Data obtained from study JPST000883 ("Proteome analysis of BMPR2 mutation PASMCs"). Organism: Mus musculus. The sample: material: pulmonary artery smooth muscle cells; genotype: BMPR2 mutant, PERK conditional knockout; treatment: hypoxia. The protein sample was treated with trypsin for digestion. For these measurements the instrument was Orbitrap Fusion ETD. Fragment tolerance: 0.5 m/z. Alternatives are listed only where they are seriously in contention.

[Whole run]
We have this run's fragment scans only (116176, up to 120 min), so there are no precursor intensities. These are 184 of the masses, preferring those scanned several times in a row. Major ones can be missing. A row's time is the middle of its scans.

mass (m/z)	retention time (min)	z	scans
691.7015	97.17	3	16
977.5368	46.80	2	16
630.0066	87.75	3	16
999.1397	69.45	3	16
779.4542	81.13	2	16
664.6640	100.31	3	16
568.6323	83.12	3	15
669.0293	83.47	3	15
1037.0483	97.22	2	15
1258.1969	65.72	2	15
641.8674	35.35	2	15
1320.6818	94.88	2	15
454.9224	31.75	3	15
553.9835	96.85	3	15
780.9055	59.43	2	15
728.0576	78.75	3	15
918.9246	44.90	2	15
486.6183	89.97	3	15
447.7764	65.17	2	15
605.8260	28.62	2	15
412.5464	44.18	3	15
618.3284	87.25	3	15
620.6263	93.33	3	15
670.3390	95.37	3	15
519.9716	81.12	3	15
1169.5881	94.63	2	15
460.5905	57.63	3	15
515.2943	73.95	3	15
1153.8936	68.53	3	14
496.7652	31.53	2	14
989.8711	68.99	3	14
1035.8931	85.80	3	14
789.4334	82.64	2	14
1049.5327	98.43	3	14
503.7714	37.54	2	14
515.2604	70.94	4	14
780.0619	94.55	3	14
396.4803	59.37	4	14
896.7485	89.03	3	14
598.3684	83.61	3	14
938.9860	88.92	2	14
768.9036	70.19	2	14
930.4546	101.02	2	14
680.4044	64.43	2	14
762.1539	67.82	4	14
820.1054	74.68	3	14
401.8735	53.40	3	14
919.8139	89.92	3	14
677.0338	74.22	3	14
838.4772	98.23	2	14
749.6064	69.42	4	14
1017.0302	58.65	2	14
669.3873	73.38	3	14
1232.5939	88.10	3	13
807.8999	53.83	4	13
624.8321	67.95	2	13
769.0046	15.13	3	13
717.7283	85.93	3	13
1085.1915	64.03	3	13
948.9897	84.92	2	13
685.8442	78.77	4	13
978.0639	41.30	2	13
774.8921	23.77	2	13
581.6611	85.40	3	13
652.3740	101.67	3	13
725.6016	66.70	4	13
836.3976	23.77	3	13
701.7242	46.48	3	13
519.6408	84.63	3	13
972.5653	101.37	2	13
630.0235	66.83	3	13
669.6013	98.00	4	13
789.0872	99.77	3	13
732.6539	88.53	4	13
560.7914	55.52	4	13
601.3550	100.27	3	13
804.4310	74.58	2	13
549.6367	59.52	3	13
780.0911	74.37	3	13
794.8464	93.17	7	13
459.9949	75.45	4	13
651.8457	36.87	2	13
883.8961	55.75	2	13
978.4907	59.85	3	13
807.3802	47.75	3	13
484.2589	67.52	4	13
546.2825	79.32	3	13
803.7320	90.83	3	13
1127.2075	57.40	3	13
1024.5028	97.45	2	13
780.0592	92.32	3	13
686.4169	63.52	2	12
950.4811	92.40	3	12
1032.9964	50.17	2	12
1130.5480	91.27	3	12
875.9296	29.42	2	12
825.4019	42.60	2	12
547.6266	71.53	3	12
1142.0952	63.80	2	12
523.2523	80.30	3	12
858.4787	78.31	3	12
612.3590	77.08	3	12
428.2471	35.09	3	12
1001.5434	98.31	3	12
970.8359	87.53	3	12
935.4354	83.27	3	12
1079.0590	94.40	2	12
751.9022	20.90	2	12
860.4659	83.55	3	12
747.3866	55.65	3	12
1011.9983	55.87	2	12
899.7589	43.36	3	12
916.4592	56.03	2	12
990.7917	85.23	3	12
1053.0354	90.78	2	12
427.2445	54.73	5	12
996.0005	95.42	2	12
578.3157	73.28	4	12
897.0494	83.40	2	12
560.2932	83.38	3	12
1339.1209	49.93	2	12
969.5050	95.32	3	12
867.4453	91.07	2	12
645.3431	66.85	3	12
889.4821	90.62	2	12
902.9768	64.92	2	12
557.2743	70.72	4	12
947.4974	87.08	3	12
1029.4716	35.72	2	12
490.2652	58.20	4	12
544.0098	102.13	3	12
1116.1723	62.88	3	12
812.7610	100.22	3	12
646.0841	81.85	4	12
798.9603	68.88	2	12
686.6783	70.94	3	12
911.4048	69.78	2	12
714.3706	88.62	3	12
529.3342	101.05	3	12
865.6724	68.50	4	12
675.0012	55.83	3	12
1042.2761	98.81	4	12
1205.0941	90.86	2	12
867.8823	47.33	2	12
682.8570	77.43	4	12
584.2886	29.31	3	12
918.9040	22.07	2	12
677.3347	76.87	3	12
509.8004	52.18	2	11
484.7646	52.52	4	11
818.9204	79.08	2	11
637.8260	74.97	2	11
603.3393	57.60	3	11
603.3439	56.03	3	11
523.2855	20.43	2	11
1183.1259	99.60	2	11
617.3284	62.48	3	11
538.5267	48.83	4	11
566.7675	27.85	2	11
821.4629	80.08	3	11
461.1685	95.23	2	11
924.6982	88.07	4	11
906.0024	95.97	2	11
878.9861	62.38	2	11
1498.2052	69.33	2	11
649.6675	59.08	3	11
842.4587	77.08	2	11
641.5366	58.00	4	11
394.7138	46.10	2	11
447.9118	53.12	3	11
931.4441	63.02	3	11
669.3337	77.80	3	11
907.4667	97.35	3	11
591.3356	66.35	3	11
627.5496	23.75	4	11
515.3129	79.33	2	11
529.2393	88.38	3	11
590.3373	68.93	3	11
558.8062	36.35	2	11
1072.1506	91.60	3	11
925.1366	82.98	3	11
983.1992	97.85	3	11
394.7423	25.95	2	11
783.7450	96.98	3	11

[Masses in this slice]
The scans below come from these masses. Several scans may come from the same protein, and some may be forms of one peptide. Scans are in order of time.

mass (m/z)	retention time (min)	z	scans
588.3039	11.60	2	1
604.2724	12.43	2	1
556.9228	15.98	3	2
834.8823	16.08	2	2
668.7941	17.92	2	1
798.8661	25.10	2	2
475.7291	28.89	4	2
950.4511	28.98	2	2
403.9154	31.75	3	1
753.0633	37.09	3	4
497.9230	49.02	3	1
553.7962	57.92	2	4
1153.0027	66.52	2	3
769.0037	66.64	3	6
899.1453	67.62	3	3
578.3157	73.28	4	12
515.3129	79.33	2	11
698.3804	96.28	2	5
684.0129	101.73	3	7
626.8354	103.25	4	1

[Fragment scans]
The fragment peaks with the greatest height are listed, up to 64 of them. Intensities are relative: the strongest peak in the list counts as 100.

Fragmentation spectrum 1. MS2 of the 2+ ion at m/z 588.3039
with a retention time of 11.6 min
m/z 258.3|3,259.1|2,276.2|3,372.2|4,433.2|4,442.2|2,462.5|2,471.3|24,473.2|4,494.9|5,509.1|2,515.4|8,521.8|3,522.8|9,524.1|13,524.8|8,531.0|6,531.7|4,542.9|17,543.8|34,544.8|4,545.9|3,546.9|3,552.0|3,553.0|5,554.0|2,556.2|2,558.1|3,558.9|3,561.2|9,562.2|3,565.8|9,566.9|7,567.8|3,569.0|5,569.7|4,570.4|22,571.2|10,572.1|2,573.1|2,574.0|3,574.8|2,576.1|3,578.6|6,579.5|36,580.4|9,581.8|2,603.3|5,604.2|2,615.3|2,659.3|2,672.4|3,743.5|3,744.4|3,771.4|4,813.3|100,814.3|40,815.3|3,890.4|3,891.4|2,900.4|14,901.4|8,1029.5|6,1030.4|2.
Assigned peaks:
603.3 → y5
813.3 → y7 +PI
471.3 → y8++ +K
442.2 → b4-H2O
556.2 → b5-NH3
579.5 → prec-H2O++
604.2 → y5 M+1
814.3 → y7 M+1
Best match: AYKPIGNC(+57.02)PR
Assignment confidence: 0.98
Close rivals: nothing close

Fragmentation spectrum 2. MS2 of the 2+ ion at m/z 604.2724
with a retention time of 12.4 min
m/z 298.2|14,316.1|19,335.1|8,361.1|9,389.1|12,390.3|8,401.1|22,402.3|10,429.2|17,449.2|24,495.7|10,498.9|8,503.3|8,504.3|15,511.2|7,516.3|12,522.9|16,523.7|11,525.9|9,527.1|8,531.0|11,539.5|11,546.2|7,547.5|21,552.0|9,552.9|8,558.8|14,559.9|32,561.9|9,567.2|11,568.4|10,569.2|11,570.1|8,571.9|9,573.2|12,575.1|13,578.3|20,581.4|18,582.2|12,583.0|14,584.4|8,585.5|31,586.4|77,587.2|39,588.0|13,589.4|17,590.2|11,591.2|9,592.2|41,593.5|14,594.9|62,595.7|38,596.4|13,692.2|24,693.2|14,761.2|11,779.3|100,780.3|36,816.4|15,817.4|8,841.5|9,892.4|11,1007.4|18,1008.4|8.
Assigned peaks:
335.1 → y2 +C(+57.02)R
449.2 → y3 +N
578.3 → y4 +E
692.2 → y5 +N
779.3 → y6 +S
892.4 → y7 +I
1007.4 → y8 +D
504.3 → y8++
316.1 → b3 +LSD
429.2 → b4 +I
516.3 → b5 +S
298.2 → b3-H2O
401.1 → a4
594.9 → prec-H2O++
693.2 → y5 M+1
780.3 → y6 M+1
1008.4 → y8 M+1
Best match: LSDISNENC(+57.02)R
Assignment confidence: 0.99
Close rivals: nothing close

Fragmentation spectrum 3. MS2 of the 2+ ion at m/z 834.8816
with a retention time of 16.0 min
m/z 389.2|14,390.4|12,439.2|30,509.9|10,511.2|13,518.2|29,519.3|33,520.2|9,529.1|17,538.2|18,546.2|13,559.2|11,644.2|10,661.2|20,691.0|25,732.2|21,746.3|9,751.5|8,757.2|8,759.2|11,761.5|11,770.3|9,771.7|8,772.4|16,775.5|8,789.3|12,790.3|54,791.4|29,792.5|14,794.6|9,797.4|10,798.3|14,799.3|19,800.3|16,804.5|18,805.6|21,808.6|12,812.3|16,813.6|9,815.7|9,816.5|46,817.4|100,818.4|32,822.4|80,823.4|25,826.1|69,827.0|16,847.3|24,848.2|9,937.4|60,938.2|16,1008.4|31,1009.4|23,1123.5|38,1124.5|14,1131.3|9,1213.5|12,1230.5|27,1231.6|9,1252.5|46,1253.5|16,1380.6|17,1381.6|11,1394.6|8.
Assigned peaks:
439.2 → y3 +YEK
538.2 → y4 +V
822.4 → y7 +GNI
937.4 → y8 +N(+0.98)
1008.4 → y9 +A
1123.5 → y10 +D
1252.5 → y11 +E
1380.6 → y12 +K
691.0 → y12++
546.2 → b4
661.2 → b5 +D
732.2 → b6 +A
847.3 → b7 +N(+0.98)
1131.3 → b10 +GNI
1230.5 → b11 +V
529.1 → b4-NH3
644.2 → b5-NH3
1213.5 → b11-NH3
389.2 → a3
518.2 → a4
826.1 → prec-H2O++
823.4 → y7 M+1
848.2 → b7 M+1
1009.4 → y9 M+1
1124.5 → y10 M+1
1231.6 → b11 M+1
1253.5 → y11 M+1
1381.6 → y12 M+1
Best match: C(+57.02)QKEDAN(+0.98)GNIVYEK
Assignment confidence: 0.99
Close rivals: nothing close

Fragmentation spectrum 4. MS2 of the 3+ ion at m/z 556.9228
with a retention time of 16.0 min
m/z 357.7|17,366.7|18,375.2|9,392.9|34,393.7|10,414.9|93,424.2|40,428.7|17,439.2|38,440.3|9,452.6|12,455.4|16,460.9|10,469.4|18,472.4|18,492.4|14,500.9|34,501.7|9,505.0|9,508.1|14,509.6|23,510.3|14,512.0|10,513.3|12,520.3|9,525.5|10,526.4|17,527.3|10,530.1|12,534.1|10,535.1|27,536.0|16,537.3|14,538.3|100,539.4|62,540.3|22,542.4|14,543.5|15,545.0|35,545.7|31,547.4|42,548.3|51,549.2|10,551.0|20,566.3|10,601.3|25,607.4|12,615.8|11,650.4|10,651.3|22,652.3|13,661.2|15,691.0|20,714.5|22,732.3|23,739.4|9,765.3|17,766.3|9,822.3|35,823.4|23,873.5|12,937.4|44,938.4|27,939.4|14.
Same neutral mass as scan 3, at another charge and at about the same time. Shared peaks include scan 3's b5, b6, y3, y4, y7, y8 and y12++.
Assigned peaks:
439.2 → y3 +YEK
538.3 → y4 +V
651.3 → y5 +I
765.3 → y6 +N
822.3 → y7 +G
937.4 → y8 +N(+0.98)
469.4 → y8++
505.0 → y9++ +A
691.0 → y12++ +KED
661.2 → b5
732.3 → b6 +A
366.7 → b6++
424.2 → b7++ +N(+0.98)
452.6 → b8++ +G
509.6 → b9++ +N
566.3 → b10++ +I
615.8 → b11++ +V
440.3 → y3 M+1
766.3 → y6 M+1
823.4 → y7 M+1
938.4 → y8 M+1
Best match: C(+57.02)QKEDAN(+0.98)GNIVYEK
Assignment confidence: 0.95
Close rivals: nothing close

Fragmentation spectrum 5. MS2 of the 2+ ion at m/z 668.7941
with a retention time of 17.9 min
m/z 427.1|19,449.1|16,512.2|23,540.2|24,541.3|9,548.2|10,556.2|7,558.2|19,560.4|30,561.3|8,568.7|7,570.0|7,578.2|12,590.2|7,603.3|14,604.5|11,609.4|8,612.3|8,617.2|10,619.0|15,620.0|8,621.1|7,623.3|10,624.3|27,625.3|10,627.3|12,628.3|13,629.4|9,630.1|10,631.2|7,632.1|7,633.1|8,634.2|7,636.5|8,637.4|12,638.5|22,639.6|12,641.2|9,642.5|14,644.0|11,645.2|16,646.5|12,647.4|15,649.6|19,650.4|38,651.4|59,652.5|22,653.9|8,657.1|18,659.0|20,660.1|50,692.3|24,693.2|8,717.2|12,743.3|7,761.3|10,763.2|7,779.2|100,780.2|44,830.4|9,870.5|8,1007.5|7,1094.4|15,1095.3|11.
Against scan 2, the neutral mass is about 129.04 Da heavier. Shared peaks include scan 2's y3, y4, y5, y6 and y8. Moved by the same mass: that scan's b4 to 558.2 (b5 here), b5 to 645.2 (b6 here).
Assigned peaks:
449.1 → y3 +NC(+57.02)R
578.2 → y4 +E
692.3 → y5 +N
779.2 → y6 +S
1007.5 → y8 +DI
1094.4 → y9 +S
558.2 → b5
645.2 → b6 +S
427.1 → b4-H2O
540.2 → b5-H2O
627.3 → b6-H2O
660.1 → prec-H2O++
541.3 → b5-H2O M+1
693.2 → y5 M+1
780.2 → y6 M+1
1095.3 → y9 M+1
Best match: ELSDISNENC(+57.02)R
Assignment confidence: 0.99
Close rivals: nothing close

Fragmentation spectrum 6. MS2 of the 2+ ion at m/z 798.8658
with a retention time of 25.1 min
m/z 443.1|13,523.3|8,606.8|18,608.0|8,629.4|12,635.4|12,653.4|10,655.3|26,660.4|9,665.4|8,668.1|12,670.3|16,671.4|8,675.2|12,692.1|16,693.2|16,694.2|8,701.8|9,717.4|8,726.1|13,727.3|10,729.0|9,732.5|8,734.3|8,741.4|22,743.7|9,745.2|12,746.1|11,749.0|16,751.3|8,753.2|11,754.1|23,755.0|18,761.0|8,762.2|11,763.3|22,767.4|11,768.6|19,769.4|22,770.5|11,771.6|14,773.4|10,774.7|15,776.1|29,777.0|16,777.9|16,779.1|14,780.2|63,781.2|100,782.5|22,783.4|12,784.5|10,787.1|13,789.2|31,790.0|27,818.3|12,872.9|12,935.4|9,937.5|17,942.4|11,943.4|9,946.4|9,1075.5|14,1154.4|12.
Assigned peaks:
443.1 → y3 +HMR
655.3 → y5 +PD
818.3 → y6 +Y
946.4 → y7 +Q
1075.5 → y8 +E
635.4 → y10++ +GH
942.4 → b8
1154.4 → b10 +PD
732.5 → y12-H2O++
762.2 → b7-NH3
751.3 → a7
Best match: DVLGHEQYPDHMR
Assignment confidence: 0.99
Close rivals: nothing close

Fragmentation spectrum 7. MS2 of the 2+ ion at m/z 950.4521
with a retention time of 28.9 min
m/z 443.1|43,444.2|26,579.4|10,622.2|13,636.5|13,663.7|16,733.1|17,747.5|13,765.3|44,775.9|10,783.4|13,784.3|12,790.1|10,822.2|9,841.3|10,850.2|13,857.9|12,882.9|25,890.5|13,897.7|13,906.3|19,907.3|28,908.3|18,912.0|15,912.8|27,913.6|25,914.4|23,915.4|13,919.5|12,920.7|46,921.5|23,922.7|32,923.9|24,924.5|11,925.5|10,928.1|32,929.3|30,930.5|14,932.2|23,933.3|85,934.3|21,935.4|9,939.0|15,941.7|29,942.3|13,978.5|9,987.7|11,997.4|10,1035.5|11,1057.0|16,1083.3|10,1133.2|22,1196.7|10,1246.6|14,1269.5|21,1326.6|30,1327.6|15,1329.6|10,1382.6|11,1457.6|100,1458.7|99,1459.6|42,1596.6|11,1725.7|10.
Assigned peaks:
443.1 → y3 +HMR
1269.5 → y10
1382.6 → y11 +L
1596.6 → y13 +DV
1457.6 → b12
1725.7 → b14 +HM
941.7 → prec-H2O++
1458.7 → b12 M+1
Best match: FRDVLGHEQYPDHMR
Assignment confidence: 0.90
Close rivals: nothing close

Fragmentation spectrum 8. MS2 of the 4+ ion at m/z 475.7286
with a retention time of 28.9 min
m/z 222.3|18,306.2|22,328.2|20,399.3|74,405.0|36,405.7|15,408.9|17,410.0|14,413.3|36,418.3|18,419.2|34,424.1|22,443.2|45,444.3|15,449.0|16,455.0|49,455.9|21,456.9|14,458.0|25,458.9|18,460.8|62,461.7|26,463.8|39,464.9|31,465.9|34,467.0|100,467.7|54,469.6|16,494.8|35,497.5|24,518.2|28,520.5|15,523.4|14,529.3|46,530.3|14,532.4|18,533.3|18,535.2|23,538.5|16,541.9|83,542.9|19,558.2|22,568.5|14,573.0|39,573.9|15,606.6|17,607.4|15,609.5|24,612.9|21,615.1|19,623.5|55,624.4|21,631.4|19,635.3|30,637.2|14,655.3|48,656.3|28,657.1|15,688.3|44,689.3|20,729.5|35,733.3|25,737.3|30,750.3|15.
Relative to scan 6, the neutral mass is about 303.17 Da heavier. Recurring here: scan 6's y3, y5 and y10++.
Assigned peaks:
306.2 → y2 +MR
443.2 → y3 +H
222.3 → y3++
558.2 → y4 +D
655.3 → y5 +P
538.5 → y8++ +EQY
635.3 → y10++ +GH
494.8 → y12+++ +VL
419.2 → b3 +FRD
518.2 → b4 +V
631.4 → b5 +L
688.3 → b6 +G
413.3 → b7++ +H
541.9 → b9++ +EQ
623.5 → b10++ +Y
729.5 → b12++ +PD
444.3 → y3 M+1
689.3 → b6 M+1
Best match: FRDVLGHEQYPDHMR
Assignment confidence: 0.99
Close rivals: nothing close

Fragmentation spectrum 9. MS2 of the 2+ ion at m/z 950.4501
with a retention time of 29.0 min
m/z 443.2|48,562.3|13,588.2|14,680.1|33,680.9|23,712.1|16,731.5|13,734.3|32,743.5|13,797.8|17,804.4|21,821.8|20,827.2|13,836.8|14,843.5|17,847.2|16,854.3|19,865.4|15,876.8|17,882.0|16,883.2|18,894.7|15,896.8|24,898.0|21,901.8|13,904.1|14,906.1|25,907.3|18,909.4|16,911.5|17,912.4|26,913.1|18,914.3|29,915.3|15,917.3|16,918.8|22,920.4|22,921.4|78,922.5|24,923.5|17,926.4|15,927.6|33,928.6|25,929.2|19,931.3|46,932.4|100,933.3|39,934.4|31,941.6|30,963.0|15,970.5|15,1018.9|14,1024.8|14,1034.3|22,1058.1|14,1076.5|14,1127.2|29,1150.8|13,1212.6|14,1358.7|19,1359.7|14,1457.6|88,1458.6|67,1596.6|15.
Same precursor as scan 7 and at about the same time. Shared peaks include scan 7's b12, y3 and y13.
Assigned peaks:
443.2 → y3 +HMR
1212.6 → y9
1596.6 → y13
876.8 → y14++ +R
1457.6 → b12
941.6 → prec-H2O++
1458.6 → b12 M+1
Best match: FRDVLGHEQYPDHMR
Assignment confidence: 0.90
Close rivals: nothing close

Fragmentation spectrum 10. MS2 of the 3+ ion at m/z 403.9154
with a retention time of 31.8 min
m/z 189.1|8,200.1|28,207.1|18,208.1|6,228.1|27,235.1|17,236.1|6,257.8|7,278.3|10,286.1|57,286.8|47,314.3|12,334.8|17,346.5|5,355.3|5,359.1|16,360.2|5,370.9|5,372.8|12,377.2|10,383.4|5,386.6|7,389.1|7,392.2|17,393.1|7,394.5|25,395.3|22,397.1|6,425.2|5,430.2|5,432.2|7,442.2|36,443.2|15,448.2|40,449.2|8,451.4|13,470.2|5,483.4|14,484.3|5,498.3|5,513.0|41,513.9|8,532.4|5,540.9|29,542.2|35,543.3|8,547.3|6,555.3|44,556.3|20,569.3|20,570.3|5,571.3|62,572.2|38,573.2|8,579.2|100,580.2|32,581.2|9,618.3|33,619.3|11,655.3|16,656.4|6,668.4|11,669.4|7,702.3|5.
Assigned peaks:
442.2 → y4
555.3 → y5 +L
278.3 → y5++
668.4 → y6 +L
334.8 → y6++
513.0 → y10++
542.2 → b6
655.3 → b7 +L
532.4 → b11++
200.1 → y2-H2O
543.3 → b6 M+1
556.3 → y5 M+1
656.4 → b7 M+1
Best match: GKGLSVLLSHAK
Assignment confidence: 0.99
Close rivals: nothing close

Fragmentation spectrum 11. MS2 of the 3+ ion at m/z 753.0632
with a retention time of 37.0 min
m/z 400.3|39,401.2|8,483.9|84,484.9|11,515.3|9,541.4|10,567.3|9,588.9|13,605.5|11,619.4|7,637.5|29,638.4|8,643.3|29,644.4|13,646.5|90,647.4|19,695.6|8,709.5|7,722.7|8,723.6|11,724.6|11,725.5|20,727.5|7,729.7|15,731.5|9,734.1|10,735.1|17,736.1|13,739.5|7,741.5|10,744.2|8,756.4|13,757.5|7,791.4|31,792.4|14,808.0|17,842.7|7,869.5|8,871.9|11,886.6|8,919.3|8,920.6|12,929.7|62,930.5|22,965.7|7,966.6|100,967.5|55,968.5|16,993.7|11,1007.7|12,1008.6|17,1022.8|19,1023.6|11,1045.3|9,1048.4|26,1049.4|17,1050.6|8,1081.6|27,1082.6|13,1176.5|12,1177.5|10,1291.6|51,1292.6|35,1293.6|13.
Assigned peaks:
400.3 → y3 +KPR
515.3 → y4 +D
643.3 → y5 +Q
756.4 → y6 +L
869.5 → y7 +L
966.6 → y8 +P
1081.6 → y9 +D
541.4 → y9++
605.5 → y10++ +K
734.1 → y12++ +QE
1045.3 → y17++
729.7 → y18+++ +P
619.4 → b5
919.3 → b8 +GDQ
1048.4 → b9 +E
1176.5 → b10 +K
588.9 → b10++
1291.6 → b11 +D
646.5 → b11++
808.0 → b14++ +PLL
871.9 → b15++ +Q
929.7 → b16++ +D
993.7 → b17++ +K
739.5 → y6-NH3
637.5 → b11-H2O++
920.6 → b16-H2O++
791.4 → b7 or y13++
401.2 → y3 M+1
644.4 → y5 M+1
757.5 → y6 M+1
967.5 → y8 M+1
1049.4 → b9 M+1
1082.6 → y9 M+1
1177.5 → b10 M+1
1292.6 → b11 M+1
Best match: APFFRGDQEKDPLLQDKPR
Assignment confidence: 0.99
Close rivals: nothing close

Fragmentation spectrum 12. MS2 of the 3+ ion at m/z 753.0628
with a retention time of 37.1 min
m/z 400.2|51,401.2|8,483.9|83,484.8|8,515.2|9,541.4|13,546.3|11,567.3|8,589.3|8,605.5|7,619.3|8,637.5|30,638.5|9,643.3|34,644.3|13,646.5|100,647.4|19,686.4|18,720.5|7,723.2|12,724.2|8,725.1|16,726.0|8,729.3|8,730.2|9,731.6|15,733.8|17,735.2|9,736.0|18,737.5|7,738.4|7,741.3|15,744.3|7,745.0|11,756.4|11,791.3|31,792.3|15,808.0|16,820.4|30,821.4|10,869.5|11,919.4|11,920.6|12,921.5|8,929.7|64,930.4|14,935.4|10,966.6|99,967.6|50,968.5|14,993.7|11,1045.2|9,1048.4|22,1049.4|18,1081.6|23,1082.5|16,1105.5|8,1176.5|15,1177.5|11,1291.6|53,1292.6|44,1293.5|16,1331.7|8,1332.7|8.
Same precursor as scan 11 and at about the same time. Recurring here: scan 11's y7, y8, y9, y9++, y10++, y12++, y17++ and y18+++.
Assigned peaks:
400.2 → y3 +KPR
515.2 → y4 +D
643.3 → y5 +Q
756.4 → y6 +L
869.5 → y7 +L
966.6 → y8 +P
1081.6 → y9 +D
541.4 → y9++
605.5 → y10++ +K
733.8 → y12++ +QE
820.4 → y14++ +GD
1045.2 → y17++ +FFR
729.3 → y18+++ +P
619.3 → b5
791.3 → b7 +GD
919.4 → b8 +Q
1048.4 → b9 +E
1176.5 → b10 +K
589.3 → b10++
1291.6 → b11 +D
646.5 → b11++
808.0 → b14++ +PLL
929.7 → b16++ +QD
993.7 → b17++ +K
637.5 → b11-H2O++
920.6 → b16-H2O++
401.2 → y3 M+1
644.3 → y5 M+1
792.3 → b7 M+1
967.6 → y8 M+1
1049.4 → b9 M+1
1082.5 → y9 M+1
1177.5 → b10 M+1
1292.6 → b11 M+1
Best match: APFFRGDQEKDPLLQDKPR
Assignment confidence: 0.99
Close rivals: nothing close

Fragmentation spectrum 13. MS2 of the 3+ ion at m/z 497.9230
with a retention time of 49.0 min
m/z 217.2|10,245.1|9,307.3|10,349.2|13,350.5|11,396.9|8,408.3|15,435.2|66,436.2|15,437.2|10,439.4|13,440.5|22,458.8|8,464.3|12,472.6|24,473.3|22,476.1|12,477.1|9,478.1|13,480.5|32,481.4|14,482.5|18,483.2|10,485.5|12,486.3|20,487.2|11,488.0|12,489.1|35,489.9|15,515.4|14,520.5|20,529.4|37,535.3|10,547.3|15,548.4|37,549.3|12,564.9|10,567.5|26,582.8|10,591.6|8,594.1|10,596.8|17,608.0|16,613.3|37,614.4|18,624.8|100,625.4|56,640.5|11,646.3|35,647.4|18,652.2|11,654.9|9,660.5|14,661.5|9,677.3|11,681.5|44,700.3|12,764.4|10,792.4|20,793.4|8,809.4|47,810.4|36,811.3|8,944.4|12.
Assigned peaks:
435.2 → y3 +FLR
548.4 → y4 +I
677.3 → y5 +E
792.4 → y6 +D
396.9 → y6++
440.5 → y7++ +S
613.3 → b5
307.3 → b5++
700.3 → b6 +S
408.3 → b7++ +D
944.4 → b8 +E
472.6 → b8++
529.4 → b9++ +I
483.2 → b4-NH3
436.2 → y3 M+1
549.3 → y4 M+1
614.4 → b5 M+1
793.4 → y6 M+1
Best match: NDRNLSDEIFLR
Assignment confidence: 0.90
Close rivals: nothing close

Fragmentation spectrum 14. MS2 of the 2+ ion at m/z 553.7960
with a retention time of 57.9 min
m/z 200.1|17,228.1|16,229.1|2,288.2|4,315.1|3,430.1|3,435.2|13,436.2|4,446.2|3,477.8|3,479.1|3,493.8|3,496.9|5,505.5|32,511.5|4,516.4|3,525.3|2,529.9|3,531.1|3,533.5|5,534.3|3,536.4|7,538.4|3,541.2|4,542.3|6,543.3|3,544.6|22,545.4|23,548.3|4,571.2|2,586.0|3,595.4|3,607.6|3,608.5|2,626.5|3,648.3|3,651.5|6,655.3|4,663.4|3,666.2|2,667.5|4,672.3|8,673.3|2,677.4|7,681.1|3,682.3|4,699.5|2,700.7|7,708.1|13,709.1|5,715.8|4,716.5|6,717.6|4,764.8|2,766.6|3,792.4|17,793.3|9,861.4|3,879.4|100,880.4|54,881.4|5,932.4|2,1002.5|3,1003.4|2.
Relative to scan 13, the neutral mass is about 385.17 Da lighter. The peaks in common include scan 13's y3, y4, y5 and y6. Moved by the same mass: scan 13's b5 to 228.1 (b2 here), b6 to 315.1 (b3 here).
Assigned peaks:
288.2 → y2 +LR
435.2 → y3 +F
548.3 → y4 +I
677.4 → y5 +E
792.4 → y6 +D
879.4 → y7 +S
228.1 → b2 +NL
315.1 → b3 +S
430.1 → b4 +D
672.3 → b6 +EI
932.4 → b8 +FL
861.4 → y7-H2O
541.2 → b5-H2O
655.3 → b6-NH3
200.1 → a2
544.6 → prec-H2O++
436.2 → y3 M+1
673.3 → b6 M+1
793.3 → y6 M+1
880.4 → y7 M+1
Best match: NLSDEIFLR
Assignment confidence: 0.99
Close rivals: nothing close

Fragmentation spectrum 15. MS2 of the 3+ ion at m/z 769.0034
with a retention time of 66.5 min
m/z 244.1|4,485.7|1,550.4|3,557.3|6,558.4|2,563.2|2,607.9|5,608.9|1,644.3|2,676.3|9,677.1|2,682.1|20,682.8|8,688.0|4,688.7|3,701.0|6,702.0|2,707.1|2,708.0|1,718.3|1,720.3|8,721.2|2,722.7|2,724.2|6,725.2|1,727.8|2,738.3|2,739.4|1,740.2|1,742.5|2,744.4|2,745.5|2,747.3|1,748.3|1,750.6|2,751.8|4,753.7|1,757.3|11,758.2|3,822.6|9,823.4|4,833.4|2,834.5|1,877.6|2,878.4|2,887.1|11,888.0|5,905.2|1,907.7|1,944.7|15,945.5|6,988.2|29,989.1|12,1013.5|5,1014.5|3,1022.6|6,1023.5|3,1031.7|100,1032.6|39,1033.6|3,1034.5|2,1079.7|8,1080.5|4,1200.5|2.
Assigned peaks:
557.3 → y4
720.3 → y5 +Y
550.4 → y8++ +EHL
607.9 → y9++ +D
701.0 → y10++ +W
822.6 → y12++ +NE
887.1 → y13++ +E
944.7 → y14++ +D
988.2 → y15++ +S
1031.7 → y16++ +S
244.1 → b2 +GW
1022.6 → y16-H2O++
682.1 → y16-H2O+++
558.4 → y4 M+1
721.2 → y5 M+1
Best match: GWSSDENEWDEHLYPVWR
Assignment confidence: 0.99
Close rivals: nothing close

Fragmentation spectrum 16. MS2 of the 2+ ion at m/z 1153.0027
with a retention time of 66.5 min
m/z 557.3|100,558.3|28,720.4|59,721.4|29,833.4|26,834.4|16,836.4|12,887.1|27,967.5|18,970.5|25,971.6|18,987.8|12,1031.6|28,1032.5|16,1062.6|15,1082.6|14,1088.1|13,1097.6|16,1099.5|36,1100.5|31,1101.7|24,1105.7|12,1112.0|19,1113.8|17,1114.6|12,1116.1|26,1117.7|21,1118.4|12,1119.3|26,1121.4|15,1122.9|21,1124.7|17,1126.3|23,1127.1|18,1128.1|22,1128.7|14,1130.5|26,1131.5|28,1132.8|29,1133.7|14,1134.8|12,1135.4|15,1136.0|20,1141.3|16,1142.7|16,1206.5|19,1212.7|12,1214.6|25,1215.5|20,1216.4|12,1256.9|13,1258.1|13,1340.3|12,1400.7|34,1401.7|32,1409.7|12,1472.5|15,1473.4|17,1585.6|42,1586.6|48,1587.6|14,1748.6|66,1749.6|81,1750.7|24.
The same neutral mass as scan 15, at another charge and at about the same time. Recurring here: scan 15's y4, y5, y13++ and y16++.
Assigned peaks:
557.3 → y4
720.4 → y5 +Y
833.4 → y6 +L
970.5 → y7 +H
1099.5 → y8 +E
1214.6 → y9 +D
1400.7 → y10 +W
887.1 → y13++ +ENE
1031.6 → y16++ +SSD
1124.7 → y17++ +W
1206.5 → b10
1472.5 → b12 +EH
1585.6 → b13 +L
1748.6 → b14 +Y
558.3 → y4 M+1
721.4 → y5 M+1
834.4 → y6 M+1
971.6 → y7 M+1
1100.5 → y8 M+1
1215.5 → y9 M+1
1401.7 → y10 M+1
1473.4 → b12 M+1
1586.6 → b13 M+1
1749.6 → b14 M+1
Best match: GWSSDENEWDEHLYPVWR
Assignment confidence: 0.99
Close rivals: nothing close

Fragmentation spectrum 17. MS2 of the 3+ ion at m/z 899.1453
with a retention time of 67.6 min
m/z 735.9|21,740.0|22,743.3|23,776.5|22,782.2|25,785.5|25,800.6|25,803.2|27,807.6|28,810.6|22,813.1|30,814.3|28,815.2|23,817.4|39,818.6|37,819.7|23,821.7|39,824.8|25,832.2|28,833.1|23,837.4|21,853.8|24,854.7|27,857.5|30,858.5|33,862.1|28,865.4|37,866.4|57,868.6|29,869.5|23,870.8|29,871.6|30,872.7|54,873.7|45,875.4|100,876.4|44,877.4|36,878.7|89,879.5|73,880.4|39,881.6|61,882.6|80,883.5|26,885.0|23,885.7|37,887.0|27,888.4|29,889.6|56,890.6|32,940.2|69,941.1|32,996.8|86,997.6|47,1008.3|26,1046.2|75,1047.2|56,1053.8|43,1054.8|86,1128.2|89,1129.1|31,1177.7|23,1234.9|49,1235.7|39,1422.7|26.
Assigned peaks:
878.7 → y7
832.2 → y14++
889.6 → y15++ +D
940.2 → y16++ +T
996.8 → y17++ +I
1046.2 → y18++ +V
1234.9 → y21++ +DVY
866.4 → y22+++ +K
817.4 → b7
735.9 → b13++
800.6 → b14-H2O++ or b7-NH3
Best match: VKDVYVITDQIPVFVTMSQKNDR
Assignment confidence: 0.90
Close rivals: nothing close

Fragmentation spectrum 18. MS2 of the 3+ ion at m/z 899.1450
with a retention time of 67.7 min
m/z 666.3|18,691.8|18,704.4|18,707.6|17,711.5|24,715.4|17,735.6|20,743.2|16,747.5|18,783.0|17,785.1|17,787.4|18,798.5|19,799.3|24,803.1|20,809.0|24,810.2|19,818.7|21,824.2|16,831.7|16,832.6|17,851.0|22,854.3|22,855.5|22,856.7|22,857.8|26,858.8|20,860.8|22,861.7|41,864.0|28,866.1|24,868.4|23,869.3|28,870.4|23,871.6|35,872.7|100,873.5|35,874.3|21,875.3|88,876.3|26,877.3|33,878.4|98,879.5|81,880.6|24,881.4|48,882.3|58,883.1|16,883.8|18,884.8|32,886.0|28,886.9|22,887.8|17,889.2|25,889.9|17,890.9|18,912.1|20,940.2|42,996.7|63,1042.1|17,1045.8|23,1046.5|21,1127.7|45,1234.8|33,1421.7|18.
Same precursor as scan 17 and at about the same time. Recurring here: that scan's y7, y16++, y17++ and y21++.
Assigned peaks:
747.5 → y6
878.4 → y7 +M
1421.7 → y12
711.5 → y12++
940.2 → y16++
996.7 → y17++ +I
1127.7 → y19++ +YV
1234.8 → y21++ +DV
704.4 → b6
Best match: VKDVYVITDQIPVFVTMSQKNDR
Assignment confidence: 0.99
Close rivals: nothing close

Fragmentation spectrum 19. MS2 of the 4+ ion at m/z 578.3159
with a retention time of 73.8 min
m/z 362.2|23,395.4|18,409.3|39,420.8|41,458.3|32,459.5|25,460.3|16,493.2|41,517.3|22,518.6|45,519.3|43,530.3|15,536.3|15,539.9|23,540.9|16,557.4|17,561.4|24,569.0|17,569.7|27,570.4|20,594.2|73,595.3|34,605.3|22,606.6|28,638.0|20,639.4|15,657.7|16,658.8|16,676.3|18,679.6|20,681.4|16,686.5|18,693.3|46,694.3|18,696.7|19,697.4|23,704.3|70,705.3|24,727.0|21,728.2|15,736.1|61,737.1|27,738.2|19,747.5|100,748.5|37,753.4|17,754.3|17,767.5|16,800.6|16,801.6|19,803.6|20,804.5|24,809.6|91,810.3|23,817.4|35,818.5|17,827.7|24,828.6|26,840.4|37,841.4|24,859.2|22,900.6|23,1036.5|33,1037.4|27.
Against scan 18, the neutral mass is about 385.18 Da lighter. Recurring here: that scan's b6. Moved by the same mass, divided by the ion's charge: scan 18's y6 to 362.2 (y3 here), y7 to 493.2 (y4 here), y12 to 1036.5 (y9 here), y16++ to 747.5 (y13++ here).
Assigned peaks:
362.2 → y3 +SQK
493.2 → y4 +M
594.2 → y5 +T
693.3 → y6 +V
840.4 → y7 +F
420.8 → y7++
1036.5 → y9 +PV
639.4 → y11++ +QI
696.7 → y12++ +D
747.5 → y13++ +T
605.3 → b5
704.3 → b6 +V
817.4 → b7 +I
409.3 → b7++
517.3 → b9++ +TD
638.0 → b11++ +QI
686.5 → b12++ +P
736.1 → b13++ +V
809.6 → b14++ +F
859.2 → b15++ +V
727.0 → b13-H2O++
595.3 → y5 M+1
694.3 → y6 M+1
705.3 → b6 M+1
818.5 → b7 M+1
841.4 → y7 M+1
1037.4 → y9 M+1
Best match: VKDVYVITDQIPVFVTMSQK
Assignment confidence: 0.99
Close rivals: nothing close

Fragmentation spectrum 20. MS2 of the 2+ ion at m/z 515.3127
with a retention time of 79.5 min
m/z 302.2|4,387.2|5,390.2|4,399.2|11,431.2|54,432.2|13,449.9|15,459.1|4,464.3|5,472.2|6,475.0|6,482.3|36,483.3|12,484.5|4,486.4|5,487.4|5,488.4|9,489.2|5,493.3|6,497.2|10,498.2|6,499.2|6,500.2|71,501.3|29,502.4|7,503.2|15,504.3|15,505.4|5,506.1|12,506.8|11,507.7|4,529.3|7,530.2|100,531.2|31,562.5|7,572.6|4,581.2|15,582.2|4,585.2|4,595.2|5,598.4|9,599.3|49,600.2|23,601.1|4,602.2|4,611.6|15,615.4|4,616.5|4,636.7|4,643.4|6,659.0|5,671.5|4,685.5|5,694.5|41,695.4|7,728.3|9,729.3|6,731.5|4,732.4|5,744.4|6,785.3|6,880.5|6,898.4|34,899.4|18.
Assigned peaks:
302.2 → y3 +GIL
431.2 → y4 +E
530.2 → y5 +V
643.4 → y6 +I
744.4 → y7 +T
387.2 → b4
500.2 → b5 +I
599.3 → b6 +V
728.3 → b7 +E
785.3 → b8 +G
898.4 → b9 +I
482.3 → b5-H2O
581.2 → b6-H2O
880.5 → b9-H2O
506.1 → prec-H2O++
432.2 → y4 M+1
483.3 → b5-H2O M+1
501.3 → b5 M+1
531.2 → y5 M+1
582.2 → b6-H2O M+1
600.2 → b6 M+1
899.4 → b9 M+1
Best match: ATITIVEGIL
Assignment confidence: 0.99
Close rivals: nothing close

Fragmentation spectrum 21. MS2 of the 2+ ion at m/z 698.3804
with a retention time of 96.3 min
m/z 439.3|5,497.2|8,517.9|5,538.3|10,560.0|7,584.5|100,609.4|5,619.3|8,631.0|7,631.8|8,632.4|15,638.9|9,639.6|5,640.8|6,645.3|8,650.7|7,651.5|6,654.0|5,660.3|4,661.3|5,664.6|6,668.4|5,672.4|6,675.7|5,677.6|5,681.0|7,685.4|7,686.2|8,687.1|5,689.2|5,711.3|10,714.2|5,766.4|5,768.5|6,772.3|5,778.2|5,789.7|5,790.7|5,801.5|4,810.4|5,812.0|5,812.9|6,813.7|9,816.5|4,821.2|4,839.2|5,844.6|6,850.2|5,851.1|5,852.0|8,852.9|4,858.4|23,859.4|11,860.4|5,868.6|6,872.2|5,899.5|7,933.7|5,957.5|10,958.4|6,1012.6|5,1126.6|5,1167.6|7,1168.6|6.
Assigned peaks:
497.2 → y4
711.3 → y6 +DV
858.4 → y7 +F
957.5 → y8 +V
1167.6 → y10 +PI
584.5 → y10++
439.3 → b4
538.3 → b5 +V
685.4 → b6 +F
899.5 → b8 +DV
1012.6 → b9 +L
859.4 → y7 M+1
958.4 → y8 M+1
1168.6 → y10 M+1
Best match: DLPIVFDVLIHD
Assignment confidence: 0.99
Close rivals: nothing close

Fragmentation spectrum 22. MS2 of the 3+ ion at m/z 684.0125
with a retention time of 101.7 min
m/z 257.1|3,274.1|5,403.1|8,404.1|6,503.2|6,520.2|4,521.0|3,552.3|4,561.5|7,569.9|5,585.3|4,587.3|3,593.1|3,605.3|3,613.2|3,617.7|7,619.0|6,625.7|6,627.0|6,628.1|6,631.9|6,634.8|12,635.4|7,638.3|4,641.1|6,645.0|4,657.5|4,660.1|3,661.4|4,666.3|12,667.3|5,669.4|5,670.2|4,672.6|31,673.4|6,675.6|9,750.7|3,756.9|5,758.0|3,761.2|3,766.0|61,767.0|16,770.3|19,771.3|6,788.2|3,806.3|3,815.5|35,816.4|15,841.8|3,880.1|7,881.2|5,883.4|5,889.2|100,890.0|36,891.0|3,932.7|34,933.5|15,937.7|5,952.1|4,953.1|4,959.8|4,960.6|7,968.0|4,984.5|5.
Assigned peaks:
585.3 → y4
770.3 → y6 +GQ
883.4 → y7 +L
984.5 → y8 +T
561.5 → y9++ +H
634.8 → y10++ +F
766.0 → y12++ +YV
815.5 → y13++ +V
889.2 → y14++ +F
932.7 → y15++ +S
274.1 → b2 +WS
520.2 → b4 +FV
675.6 → y11-H2O++
666.3 → b5-NH3
667.3 → b5-NH3 M+1
771.3 → y6 M+1
Best match: WSFVYVFHTLGQYFQK
Assignment confidence: 0.99
Close rivals: nothing close

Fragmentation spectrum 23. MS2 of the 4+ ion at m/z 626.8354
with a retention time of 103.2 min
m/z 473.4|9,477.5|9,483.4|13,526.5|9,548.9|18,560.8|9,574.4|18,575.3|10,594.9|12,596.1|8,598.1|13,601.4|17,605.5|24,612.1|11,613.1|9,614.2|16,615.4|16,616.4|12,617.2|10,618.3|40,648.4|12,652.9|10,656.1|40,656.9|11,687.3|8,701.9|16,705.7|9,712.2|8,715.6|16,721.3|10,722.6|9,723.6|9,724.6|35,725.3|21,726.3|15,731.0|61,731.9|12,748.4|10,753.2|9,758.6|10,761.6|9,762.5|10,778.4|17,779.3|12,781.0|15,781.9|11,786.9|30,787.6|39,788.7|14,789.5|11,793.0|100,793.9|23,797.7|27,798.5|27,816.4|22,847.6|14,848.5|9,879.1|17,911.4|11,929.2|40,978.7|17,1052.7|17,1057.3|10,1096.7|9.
Assigned peaks:
473.4 → y4
601.4 → y5 +Q
748.4 → y6 +F
911.4 → y7 +Y
1096.7 → y9 +GQ
605.5 → y10++ +L
656.1 → y11++ +T
724.6 → y12++ +H
847.6 → y14++ +VF
929.2 → y15++ +Y
978.7 → y16++ +V
731.0 → y18+++ +SF
793.0 → y19+++ +W
879.1 → b14++
648.4 → b5 or b10++
Best match: KWSFVYVFHTLGQYFQKLGR
Assignment confidence: 0.99
Close rivals: nothing close

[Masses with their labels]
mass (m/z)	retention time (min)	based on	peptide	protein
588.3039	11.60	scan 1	AYKPIGNC(+57.02)PR	Gpnmb
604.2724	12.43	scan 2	LSDISNENC(+57.02)R	Gpnmb
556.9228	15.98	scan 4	C(+57.02)QKEDAN(+0.98)GNIVYEK	Gpnmb
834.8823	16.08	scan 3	C(+57.02)QKEDAN(+0.98)GNIVYEK	Gpnmb
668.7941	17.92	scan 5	ELSDISNENC(+57.02)R	Gpnmb
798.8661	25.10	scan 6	DVLGHEQYPDHMR	Gpnmb
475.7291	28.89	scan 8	FRDVLGHEQYPDHMR	Gpnmb
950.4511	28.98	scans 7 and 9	FRDVLGHEQYPDHMR	Gpnmb
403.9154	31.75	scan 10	GKGLSVLLSHAK	Gpnmb
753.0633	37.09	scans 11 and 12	APFFRGDQEKDPLLQDKPR	Gpnmb
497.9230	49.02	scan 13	NDRNLSDEIFLR	Gpnmb
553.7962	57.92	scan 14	NLSDEIFLR	Gpnmb
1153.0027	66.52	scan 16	GWSSDENEWDEHLYPVWR	Gpnmb
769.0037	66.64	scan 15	GWSSDENEWDEHLYPVWR	Gpnmb
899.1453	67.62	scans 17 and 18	VKDVYVITDQIPVFVTMSQKNDR	Gpnmb
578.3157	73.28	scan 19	VKDVYVITDQIPVFVTMSQK	Gpnmb
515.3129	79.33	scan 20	ATITIVEGIL	Gpnmb
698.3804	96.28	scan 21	DLPIVFDVLIHD	Gpnmb
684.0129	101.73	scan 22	WSFVYVFHTLGQYFQK	Gpnmb
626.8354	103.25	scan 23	KWSFVYVFHTLGQYFQKLGR	Gpnmb

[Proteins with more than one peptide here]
- Scans 1, 2, 3, 4, 5, 6, 7, 8, 9, 10, 11, 12, 13, 14, 15, 16, 17, 18, 19, 20, 21, 22 and 23: 17 peptides of Transmembrane glycoprotein NMB (Gpnmb, Q99P91). These scans cover residues 25-39, 46-63, 105-118, 170-189, 226-269, 364-374, 383-392, 528-537 and 542-572 of its 574 residues.